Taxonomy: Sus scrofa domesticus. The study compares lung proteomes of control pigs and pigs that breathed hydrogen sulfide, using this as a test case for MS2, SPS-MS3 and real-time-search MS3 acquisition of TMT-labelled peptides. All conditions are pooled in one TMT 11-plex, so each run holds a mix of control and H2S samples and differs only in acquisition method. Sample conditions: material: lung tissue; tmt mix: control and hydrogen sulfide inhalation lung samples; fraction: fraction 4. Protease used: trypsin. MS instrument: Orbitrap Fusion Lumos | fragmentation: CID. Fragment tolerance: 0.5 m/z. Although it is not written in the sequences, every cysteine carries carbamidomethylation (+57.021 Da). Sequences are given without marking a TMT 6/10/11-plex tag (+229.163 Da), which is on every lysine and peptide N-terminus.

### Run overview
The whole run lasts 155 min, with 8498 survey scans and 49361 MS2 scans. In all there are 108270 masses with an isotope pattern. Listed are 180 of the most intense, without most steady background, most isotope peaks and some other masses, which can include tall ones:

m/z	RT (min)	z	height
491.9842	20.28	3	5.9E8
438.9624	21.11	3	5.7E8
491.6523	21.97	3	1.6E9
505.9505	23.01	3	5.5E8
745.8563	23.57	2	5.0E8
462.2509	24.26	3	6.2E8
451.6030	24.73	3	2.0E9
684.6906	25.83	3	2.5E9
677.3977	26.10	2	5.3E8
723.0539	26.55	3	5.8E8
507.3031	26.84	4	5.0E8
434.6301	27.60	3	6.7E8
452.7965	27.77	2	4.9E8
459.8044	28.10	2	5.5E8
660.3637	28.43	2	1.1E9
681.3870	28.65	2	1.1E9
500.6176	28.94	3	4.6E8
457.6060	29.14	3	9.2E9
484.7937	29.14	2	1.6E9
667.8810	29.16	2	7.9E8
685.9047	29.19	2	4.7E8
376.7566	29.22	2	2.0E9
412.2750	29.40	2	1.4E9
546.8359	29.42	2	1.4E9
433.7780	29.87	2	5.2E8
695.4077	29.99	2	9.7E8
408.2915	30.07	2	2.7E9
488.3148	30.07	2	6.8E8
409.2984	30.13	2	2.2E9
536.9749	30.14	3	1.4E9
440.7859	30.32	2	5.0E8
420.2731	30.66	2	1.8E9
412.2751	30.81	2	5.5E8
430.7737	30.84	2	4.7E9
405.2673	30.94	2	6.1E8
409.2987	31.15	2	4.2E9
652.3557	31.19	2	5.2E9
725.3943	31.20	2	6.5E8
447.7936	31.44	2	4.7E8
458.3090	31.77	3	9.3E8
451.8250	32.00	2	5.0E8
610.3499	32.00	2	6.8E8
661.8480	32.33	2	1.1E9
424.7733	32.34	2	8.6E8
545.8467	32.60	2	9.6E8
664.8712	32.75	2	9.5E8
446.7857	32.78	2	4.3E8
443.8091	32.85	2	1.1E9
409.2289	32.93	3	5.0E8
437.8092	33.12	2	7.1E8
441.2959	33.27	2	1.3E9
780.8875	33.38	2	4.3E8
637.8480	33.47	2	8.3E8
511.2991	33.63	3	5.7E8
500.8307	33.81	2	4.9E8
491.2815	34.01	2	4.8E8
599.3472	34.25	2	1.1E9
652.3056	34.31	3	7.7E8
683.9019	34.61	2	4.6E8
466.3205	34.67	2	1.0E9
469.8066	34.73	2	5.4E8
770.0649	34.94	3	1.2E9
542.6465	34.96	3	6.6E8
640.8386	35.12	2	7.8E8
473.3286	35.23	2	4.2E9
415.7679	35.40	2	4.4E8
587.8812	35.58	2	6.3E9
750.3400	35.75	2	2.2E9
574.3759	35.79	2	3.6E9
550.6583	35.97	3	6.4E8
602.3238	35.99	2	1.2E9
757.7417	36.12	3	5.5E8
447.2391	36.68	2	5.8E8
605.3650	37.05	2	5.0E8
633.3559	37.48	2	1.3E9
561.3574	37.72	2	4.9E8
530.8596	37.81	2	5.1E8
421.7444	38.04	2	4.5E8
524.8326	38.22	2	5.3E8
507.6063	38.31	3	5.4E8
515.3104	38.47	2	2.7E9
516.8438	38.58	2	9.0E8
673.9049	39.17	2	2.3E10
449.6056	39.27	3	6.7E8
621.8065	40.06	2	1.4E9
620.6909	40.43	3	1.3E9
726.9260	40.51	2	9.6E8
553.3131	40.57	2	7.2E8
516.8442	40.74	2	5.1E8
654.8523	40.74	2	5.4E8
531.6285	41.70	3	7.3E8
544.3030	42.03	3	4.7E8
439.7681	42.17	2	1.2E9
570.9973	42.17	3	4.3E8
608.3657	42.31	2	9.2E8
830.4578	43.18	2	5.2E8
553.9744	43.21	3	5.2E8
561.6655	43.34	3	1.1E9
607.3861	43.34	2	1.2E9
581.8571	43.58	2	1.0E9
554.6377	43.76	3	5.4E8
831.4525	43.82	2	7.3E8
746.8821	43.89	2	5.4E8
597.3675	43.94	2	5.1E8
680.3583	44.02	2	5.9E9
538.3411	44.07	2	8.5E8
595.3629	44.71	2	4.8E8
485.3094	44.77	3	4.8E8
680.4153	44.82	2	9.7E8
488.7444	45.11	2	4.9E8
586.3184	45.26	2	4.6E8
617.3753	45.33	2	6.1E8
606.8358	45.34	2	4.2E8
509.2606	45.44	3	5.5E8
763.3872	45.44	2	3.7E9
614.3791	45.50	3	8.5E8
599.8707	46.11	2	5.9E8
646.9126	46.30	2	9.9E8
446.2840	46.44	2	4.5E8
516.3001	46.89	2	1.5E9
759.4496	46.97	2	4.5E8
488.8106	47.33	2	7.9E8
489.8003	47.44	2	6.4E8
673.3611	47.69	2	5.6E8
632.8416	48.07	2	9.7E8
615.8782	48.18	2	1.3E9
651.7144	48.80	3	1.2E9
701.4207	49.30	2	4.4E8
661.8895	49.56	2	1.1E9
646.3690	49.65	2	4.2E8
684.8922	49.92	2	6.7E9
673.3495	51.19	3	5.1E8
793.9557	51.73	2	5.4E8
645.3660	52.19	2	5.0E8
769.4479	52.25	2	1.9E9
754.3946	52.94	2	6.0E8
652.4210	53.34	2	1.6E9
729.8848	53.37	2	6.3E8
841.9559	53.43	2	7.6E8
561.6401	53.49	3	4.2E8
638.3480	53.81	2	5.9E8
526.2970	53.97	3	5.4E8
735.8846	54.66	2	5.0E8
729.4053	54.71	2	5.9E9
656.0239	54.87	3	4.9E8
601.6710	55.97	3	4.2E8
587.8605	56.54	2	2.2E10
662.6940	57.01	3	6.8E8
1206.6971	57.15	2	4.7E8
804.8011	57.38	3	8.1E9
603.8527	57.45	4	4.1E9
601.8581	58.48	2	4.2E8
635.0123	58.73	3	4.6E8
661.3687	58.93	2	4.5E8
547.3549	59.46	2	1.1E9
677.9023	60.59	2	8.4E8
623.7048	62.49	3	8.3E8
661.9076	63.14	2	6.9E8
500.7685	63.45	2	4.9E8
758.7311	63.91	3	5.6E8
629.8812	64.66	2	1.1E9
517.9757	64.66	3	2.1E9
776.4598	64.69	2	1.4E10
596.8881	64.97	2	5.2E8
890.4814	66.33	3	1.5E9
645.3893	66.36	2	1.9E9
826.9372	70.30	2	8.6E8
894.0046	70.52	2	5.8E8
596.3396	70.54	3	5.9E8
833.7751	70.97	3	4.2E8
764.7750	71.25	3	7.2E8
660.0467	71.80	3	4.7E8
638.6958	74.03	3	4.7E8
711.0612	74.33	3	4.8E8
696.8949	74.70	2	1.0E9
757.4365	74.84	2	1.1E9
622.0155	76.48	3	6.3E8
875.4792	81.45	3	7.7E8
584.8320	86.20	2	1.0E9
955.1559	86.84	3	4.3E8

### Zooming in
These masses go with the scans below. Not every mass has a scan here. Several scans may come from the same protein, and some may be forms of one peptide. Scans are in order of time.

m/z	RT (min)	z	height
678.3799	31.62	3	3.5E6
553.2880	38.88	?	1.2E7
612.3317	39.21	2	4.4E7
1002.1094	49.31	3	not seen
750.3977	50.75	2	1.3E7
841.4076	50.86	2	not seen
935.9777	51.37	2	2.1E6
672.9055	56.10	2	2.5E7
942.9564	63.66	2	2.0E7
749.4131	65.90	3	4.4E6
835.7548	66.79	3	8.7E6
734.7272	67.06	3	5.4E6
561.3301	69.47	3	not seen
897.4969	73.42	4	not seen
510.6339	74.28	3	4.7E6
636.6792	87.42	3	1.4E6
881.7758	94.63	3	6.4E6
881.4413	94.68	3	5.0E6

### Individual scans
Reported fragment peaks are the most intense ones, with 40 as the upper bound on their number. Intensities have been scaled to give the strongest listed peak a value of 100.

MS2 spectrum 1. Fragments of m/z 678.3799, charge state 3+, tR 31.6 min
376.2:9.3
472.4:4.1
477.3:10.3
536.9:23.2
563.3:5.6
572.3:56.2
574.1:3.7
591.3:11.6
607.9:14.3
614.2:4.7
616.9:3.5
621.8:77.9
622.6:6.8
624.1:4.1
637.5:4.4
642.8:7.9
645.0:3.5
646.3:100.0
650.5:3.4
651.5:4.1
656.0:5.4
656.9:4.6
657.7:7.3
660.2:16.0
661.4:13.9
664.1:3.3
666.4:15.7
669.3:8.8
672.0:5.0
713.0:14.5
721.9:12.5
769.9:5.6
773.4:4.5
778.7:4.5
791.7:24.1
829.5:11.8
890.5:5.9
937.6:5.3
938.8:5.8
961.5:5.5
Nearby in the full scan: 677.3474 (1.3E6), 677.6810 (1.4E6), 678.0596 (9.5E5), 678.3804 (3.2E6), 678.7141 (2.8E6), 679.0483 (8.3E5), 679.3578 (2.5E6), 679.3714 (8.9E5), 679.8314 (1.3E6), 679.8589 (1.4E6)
Marked peaks:
376.2: y1
477.3: y2
591.3: y3
890.5: y6
961.5: y7
657.7: y10^2
572.3: b9^2
621.8: b10^2
721.9: b12^2
829.5: b14^2
660.2: y4-18
773.4: y5-18
669.3: b11-18^2
713.0: b12-18^2
769.9: b13-18^2
536.9: b8^2 or y8-18^2
First choice: TVSTTSHEAVLSNTK - 99%
Protein: Nuclear factor of activated T-cells, cytoplasmic 1 (NFATC1, O77638)

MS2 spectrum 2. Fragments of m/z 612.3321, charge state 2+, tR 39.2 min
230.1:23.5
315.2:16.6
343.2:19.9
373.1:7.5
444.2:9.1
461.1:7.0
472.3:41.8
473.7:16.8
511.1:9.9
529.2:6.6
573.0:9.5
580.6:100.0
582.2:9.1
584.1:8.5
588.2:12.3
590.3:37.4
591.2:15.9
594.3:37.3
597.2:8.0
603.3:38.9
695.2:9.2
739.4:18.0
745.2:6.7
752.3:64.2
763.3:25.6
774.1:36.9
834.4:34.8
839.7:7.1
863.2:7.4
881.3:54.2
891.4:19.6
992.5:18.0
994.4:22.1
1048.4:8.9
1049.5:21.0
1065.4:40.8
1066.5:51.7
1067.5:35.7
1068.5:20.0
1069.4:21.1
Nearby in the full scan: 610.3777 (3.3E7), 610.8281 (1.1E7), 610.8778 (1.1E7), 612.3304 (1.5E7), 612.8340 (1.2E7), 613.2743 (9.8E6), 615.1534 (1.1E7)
Marked peaks:
461.1: y5
695.2: y7
752.3: y8
881.3: y9
343.2: b1
472.3: b2
529.2: b3
763.3: b5
834.4: b6
891.4: b7
992.5: b8
1049.5: b9
373.1: y4-17
863.2: y9-18
315.2: a1
444.2: a2
603.3: precursor-18^2
First choice: LEGSFAGTGR - 99%
Protein: Angiotensin-converting enzyme (ACE, F1RRW5)

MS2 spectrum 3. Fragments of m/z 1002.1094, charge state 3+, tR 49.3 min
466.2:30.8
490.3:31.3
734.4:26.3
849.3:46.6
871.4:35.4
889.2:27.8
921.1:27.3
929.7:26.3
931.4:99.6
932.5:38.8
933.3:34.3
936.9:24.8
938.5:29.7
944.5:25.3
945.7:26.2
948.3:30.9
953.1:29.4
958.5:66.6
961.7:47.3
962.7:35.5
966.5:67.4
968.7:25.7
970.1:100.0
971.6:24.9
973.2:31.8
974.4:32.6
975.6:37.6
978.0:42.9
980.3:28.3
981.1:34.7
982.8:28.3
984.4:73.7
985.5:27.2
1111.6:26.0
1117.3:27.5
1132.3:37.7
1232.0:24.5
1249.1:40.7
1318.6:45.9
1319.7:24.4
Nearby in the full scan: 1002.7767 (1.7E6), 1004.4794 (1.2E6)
Marked peaks:
490.3: y2
931.4: y6
466.2: y6^2
936.9: y15^2
734.4: b4
849.3: b5
1132.3: b8
1318.6: b10
1249.1: b21-18^2
932.5: y6 M+1
1319.7: b10 M+1
First choice: QCSEDPDAGESSEYDSSPASWNK - 90%
Protein: ATP-dependent DNA helicase (RECQL, A0A4X1VF29)

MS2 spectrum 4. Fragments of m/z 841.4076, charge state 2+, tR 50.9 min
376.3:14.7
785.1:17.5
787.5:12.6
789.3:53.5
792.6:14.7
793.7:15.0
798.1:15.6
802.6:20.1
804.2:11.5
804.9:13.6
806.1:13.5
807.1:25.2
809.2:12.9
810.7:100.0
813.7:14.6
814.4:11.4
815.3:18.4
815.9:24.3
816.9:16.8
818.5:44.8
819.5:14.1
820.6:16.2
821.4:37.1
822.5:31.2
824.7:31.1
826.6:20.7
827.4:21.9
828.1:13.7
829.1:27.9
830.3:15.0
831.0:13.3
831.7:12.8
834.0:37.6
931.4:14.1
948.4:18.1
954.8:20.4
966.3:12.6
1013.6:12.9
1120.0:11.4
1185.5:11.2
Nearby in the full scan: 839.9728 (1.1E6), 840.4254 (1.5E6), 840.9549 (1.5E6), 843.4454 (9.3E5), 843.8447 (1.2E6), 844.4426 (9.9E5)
Marked peaks: none made
First choice: no confident match

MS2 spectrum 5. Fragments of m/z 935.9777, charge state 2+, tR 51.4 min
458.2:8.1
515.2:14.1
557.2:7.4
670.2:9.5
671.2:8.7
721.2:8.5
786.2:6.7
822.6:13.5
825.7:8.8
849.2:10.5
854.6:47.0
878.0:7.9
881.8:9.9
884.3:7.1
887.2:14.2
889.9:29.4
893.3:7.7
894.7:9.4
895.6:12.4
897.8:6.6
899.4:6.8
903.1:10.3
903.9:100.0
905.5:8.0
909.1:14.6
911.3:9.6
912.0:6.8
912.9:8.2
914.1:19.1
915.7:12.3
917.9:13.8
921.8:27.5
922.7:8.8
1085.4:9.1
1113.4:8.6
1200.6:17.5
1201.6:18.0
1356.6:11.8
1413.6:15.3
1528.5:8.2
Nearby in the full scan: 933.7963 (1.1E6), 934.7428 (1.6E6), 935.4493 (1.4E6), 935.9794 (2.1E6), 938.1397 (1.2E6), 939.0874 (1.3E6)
Marked peaks:
721.2: y7
849.2: y8
1113.4: y10
557.2: y10^2
1413.6: y13
1528.5: y14
458.2: b2
670.2: b4-17
893.3: a6
First choice: IDTQAYTQGPTFSGR - 90%
Protein: Heterogeneous nuclear ribonucleoprotein U like 1 (HNRNPUL1, A0A8D0VX06)

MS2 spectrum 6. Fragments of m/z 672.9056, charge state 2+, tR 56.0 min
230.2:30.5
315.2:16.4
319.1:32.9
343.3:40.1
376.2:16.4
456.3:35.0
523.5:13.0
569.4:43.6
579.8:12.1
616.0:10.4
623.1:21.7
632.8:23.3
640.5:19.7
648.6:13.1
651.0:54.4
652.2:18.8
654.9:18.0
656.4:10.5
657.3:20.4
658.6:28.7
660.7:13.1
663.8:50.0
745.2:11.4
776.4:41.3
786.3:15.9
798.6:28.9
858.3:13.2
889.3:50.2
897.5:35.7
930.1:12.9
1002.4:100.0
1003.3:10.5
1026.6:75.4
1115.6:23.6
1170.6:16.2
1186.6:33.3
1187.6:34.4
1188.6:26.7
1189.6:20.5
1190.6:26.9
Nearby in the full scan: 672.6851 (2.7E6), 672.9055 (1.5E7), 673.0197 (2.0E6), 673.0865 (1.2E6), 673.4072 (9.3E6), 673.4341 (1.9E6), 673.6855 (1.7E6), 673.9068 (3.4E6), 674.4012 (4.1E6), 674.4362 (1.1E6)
Marked peaks:
319.1: y3
776.4: y7
889.3: y8
1002.4: y9
343.3: b1
456.3: b2
569.4: b3
798.6: b5
897.5: b6
1026.6: b7
1170.6: b9
657.3: y6-18
315.2: a1
663.8: precursor-18^2
1003.3: y9 M+1
First choice: LLLTQVEGSR - 99%
Protein: Pro-interleukin-16 (IL16, A0A288CFU1)

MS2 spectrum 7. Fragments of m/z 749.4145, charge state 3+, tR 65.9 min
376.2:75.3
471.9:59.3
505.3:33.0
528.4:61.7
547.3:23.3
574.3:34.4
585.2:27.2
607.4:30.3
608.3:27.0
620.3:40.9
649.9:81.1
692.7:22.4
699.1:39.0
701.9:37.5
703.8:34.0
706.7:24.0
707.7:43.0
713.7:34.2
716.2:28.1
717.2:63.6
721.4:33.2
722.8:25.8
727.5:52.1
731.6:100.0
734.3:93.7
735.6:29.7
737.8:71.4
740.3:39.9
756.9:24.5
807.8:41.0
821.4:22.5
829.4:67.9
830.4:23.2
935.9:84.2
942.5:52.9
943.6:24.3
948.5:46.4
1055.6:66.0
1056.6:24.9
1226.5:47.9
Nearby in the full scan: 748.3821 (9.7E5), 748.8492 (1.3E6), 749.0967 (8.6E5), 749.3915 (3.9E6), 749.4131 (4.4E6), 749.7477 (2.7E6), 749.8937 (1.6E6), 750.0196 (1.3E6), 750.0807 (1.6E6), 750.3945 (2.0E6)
Marked peaks:
376.2: y1
505.3: y2
620.3: y3
734.3: y4
948.5: y6
829.4: b6
942.5: b7
1055.6: b8
528.4: b8^2
585.2: b9^2
649.9: b10^2
707.7: b11^2
756.9: b12^2
935.9: b15^2
830.4: b6 M+1
943.6: b7 M+1
1056.6: b8 M+1
First choice: IQSATVLLNEDVNDEK - 99%
Protein: F-box protein 22 (FBXO22, A0A8D0ZGU5)

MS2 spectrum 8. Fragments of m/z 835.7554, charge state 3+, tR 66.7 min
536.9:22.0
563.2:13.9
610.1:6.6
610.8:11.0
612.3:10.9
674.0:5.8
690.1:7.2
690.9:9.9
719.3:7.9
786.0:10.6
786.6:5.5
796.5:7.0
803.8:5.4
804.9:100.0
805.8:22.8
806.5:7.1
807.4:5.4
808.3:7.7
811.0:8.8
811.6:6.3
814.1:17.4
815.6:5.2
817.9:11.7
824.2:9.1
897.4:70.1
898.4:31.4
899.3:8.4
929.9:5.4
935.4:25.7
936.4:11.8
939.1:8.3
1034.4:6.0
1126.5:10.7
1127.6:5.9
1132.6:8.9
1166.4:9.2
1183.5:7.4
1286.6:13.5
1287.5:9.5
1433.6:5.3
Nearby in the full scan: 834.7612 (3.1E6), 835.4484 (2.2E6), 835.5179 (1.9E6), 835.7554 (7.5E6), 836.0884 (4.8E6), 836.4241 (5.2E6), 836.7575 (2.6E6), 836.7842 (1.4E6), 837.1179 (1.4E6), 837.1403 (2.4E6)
Marked peaks:
612.3: y5
897.4: y8
1126.5: y11
1286.6: y12
1433.6: y13
786.0: y14^2
563.2: b3
807.4: b5
935.4: b6
536.9: b7^2
719.3: b10^2
804.9: b12^2
1166.4: b19^2
898.4: y8 M+1
936.4: b6 M+1
1127.6: y11 M+1
1287.5: y12 M+1
First choice: FSVPFQHFCGGDPSTPIQVR - 99%
Protein: Copine-1 (CPNE1, A0A8D1B0L8)

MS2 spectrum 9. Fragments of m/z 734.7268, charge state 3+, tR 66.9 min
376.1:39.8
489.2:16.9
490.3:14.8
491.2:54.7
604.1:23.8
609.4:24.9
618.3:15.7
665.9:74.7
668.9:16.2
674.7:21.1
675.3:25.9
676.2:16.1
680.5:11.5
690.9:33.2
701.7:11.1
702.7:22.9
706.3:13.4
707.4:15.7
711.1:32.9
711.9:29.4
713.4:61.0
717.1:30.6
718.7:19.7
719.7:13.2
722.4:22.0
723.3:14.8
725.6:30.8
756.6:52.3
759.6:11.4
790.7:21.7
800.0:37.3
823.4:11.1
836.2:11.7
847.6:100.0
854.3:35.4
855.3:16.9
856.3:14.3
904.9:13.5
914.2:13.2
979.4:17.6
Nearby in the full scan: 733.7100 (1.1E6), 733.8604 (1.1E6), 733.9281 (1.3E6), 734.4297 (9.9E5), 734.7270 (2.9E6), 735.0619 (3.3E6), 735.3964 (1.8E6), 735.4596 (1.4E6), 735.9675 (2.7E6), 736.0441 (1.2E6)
Marked peaks:
376.1: y1
491.2: y2
604.1: y3
854.3: y5
618.3: b9^2
674.7: b10^2
756.6: b11^2
800.0: b12^2
609.4: b9-18^2
790.7: b12-18^2
847.6: b13-18^2
904.9: b14-18^2
914.2: b14^2 or y14-18^2
First choice: QVEGTEFQSIYSLDK - 90%
Protein: Large ribosomal subunit protein mL62 (W5IDC0)

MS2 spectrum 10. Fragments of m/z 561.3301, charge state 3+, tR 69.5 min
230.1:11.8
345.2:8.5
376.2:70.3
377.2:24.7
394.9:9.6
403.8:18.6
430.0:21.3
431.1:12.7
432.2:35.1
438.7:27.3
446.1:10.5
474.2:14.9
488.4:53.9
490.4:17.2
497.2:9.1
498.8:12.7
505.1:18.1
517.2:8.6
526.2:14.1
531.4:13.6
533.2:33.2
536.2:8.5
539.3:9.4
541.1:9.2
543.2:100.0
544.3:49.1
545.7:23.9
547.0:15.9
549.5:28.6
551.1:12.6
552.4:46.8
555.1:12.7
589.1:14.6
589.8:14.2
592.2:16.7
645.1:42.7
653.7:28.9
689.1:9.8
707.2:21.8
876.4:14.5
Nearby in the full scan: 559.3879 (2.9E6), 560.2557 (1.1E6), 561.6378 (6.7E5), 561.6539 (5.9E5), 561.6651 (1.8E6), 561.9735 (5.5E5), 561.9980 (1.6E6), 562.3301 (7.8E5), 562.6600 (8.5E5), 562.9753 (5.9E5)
Marked peaks:
376.2: y1
505.1: y2
592.2: y3
707.2: y4
403.8: y5^2
876.4: b6
438.7: b6^2
488.4: b7^2
545.7: b8^2
653.7: b10^2
589.1: b9^2 or y9^2
645.1: y10^2 or b10-18^2
377.2: y1 M+1
First choice: YILGSIVDSEK - 99%
Protein: Rho guanine nucleotide exchange factor 10 (ARHGEF10, A0A4X1VSX2)

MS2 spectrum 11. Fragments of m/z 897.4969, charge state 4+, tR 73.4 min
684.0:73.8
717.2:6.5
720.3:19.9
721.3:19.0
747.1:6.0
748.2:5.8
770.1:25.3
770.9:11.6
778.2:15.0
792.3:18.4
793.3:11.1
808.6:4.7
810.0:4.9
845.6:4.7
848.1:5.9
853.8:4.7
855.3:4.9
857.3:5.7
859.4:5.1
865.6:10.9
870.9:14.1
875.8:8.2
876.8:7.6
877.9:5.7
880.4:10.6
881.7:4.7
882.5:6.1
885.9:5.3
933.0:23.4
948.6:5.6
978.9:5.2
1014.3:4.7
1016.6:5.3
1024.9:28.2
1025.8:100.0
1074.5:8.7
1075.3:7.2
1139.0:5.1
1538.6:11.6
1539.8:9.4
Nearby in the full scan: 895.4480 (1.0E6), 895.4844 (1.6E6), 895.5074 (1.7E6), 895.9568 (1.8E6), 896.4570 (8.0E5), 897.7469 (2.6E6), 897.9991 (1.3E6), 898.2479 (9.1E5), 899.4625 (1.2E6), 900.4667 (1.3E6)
Marked peaks:
778.2: y12^2
870.9: y14^2
1024.9: y18^2
684.0: y18^3
1074.5: y19^2
792.3: b5
770.1: b12^2
793.3: b5 M+1
First choice: LSFSQPPPEQVVPGPGSVPTPSHFQVLTAK - 60%
Protein: GDH/6PGL endoplasmic bifunctional protein (A0A8D1M2Y9), if the peptide is right

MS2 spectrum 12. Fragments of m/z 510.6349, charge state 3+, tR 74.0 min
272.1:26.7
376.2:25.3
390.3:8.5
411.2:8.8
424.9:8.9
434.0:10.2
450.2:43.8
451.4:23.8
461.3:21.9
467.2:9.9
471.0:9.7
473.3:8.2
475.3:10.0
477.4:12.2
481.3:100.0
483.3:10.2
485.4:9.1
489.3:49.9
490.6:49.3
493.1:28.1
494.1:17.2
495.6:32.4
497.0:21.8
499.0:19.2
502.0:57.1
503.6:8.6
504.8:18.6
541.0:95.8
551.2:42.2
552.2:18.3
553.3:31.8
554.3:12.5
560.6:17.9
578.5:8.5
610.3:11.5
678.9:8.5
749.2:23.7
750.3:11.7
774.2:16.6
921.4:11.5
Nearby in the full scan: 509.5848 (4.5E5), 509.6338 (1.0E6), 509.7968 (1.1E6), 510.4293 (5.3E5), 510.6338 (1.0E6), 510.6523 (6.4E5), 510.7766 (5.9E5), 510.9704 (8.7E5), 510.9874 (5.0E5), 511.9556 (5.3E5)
Marked peaks:
450.2: y4
551.2: y5
376.2: y7^2
489.3: y9^2
553.3: b3
434.0: b6^2
541.0: b8^2
424.9: b6-18^2
481.3: b7-18^2
504.8: precursor-18^3
552.2: y5 M+1
554.3: b3 M+1
First choice: LPIPESITGFAR - 90%
Protein: CDGSH iron-sulfur domain-containing protein 2 (CISD2, F1S108)

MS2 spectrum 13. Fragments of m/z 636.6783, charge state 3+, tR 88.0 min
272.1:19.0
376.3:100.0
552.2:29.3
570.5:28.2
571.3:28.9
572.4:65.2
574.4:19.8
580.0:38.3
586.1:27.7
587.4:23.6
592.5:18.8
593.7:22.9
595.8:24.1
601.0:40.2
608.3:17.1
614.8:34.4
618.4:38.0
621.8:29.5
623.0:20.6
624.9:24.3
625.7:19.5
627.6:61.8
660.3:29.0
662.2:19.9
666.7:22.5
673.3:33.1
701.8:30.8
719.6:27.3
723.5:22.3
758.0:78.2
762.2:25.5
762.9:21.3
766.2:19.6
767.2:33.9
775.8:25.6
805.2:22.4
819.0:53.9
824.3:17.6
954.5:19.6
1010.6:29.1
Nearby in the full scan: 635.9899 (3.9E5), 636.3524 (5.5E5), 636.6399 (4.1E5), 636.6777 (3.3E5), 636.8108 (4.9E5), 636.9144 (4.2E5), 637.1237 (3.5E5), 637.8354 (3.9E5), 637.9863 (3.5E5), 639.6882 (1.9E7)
Marked peaks:
272.1: y2
571.3: y4
805.2: y6
574.4: y9^2
624.9: y10^2
660.3: b4
552.2: b8^2
595.8: b9^2
819.0: b12^2
First choice: YPAVTNDISFWLPR - 90%
Protein: Phenylalanine--tRNA ligase, mitochondrial (A0A4X1SJN0)

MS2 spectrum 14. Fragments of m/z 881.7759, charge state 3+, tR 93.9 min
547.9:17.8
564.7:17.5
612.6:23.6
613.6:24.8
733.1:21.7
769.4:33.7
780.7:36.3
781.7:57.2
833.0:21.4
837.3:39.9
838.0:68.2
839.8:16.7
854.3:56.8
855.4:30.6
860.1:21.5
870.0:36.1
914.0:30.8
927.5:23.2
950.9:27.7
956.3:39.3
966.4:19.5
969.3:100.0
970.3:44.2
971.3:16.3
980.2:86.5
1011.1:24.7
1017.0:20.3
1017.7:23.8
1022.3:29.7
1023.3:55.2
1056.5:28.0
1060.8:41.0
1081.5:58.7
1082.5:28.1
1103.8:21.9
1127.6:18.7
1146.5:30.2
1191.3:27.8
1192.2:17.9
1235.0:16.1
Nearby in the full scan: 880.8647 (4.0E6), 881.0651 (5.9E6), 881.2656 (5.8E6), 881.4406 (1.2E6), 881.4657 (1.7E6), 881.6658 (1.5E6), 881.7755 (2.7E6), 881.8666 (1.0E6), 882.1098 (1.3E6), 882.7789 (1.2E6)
Marked peaks:
854.3: y7
969.3: y8
927.5: b6
1056.5: b7
1127.6: b8
780.7: b12^2
837.3: b13^2
1081.5: b17^2
1191.3: b19^2
1235.0: b20^2
855.4: y7 M+1
970.3: y8 M+1
First choice: FPLNLLEACSGEIDPQFGYSR isolated at M+1 - 90%
Protein: Sodium/potassium-transporting ATPase subunit beta (ATP1B3, A0A0B8RT78)

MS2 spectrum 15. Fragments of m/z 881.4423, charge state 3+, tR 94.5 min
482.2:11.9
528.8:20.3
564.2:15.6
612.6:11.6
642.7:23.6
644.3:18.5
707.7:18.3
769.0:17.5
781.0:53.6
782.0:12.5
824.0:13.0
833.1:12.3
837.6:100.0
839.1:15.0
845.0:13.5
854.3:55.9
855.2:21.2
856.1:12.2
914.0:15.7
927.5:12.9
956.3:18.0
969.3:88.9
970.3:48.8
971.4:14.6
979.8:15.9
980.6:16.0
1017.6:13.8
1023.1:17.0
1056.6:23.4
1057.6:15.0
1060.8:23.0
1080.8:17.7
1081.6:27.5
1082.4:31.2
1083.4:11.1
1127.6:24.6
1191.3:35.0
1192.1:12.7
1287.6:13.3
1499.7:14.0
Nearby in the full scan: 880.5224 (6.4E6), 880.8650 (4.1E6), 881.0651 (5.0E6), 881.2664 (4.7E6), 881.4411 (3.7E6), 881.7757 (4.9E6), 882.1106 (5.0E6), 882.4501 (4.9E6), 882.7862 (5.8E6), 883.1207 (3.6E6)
Marked peaks:
482.2: y4
854.3: y7
969.3: y8
1082.4: y9
927.5: b6
1056.6: b7
528.8: b7^2
1127.6: b8
564.2: b8^2
1287.6: b9
644.3: b9^2
781.0: b12^2
837.6: b13^2
1080.8: b17^2
1191.3: b19^2
855.2: y7 M+1
970.3: y8 M+1
1057.6: b7 M+1
1083.4: y9 M+1
First choice: FPLNLLEACSGEIDPQFGYSR - 90%
Protein: Sodium/potassium-transporting ATPase subunit beta (ATP1B3, A0A0B8RT78)

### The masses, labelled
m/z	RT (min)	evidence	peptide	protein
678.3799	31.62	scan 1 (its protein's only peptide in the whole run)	TVSTTSHEAVLSNTK	NFATC1 (rests on one peptide)
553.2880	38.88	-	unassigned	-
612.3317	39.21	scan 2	LEGSFAGTGR	ACE
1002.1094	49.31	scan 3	QCSEDPDAGESSEYDSSPASWNK	RECQL
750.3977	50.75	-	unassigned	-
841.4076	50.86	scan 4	unassigned	-
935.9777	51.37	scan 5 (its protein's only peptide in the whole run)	IDTQAYTQGPTFSGR	HNRNPUL1 (rests on one peptide)
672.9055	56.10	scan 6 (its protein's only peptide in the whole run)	LLLTQVEGSR	IL16 (rests on one peptide)
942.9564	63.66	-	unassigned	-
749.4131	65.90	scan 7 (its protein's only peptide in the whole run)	IQSATVLLNEDVNDEK	FBXO22 (rests on one peptide)
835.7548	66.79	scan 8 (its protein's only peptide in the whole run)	FSVPFQHFCGGDPSTPIQVR	CPNE1 (rests on one peptide)
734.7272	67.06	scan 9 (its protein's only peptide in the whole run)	QVEGTEFQSIYSLDK	Large ribosomal subunit protein mL62 (W5IDC0) (rests on one peptide)
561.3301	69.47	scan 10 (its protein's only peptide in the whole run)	YILGSIVDSEK	ARHGEF10 (rests on one peptide)
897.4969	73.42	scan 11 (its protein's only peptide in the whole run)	LSFSQPPPEQVVPGPGSVPTPSHFQVLTAK (uncertain)	GDH/6PGL endoplasmic bifunctional protein (A0A8D1M2Y9), if the peptide is right (rests on one peptide)
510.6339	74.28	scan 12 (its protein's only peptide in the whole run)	LPIPESITGFAR	CISD2 (rests on one peptide)
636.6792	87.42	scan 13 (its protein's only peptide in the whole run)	YPAVTNDISFWLPR	Phenylalanine--tRNA ligase, mitochondrial (A0A4X1SJN0) (rests on one peptide)
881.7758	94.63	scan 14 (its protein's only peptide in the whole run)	FPLNLLEACSGEIDPQFGYSR isolated at M+1	ATP1B3 (rests on one peptide)
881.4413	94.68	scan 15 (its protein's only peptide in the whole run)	FPLNLLEACSGEIDPQFGYSR	ATP1B3 (rests on one peptide)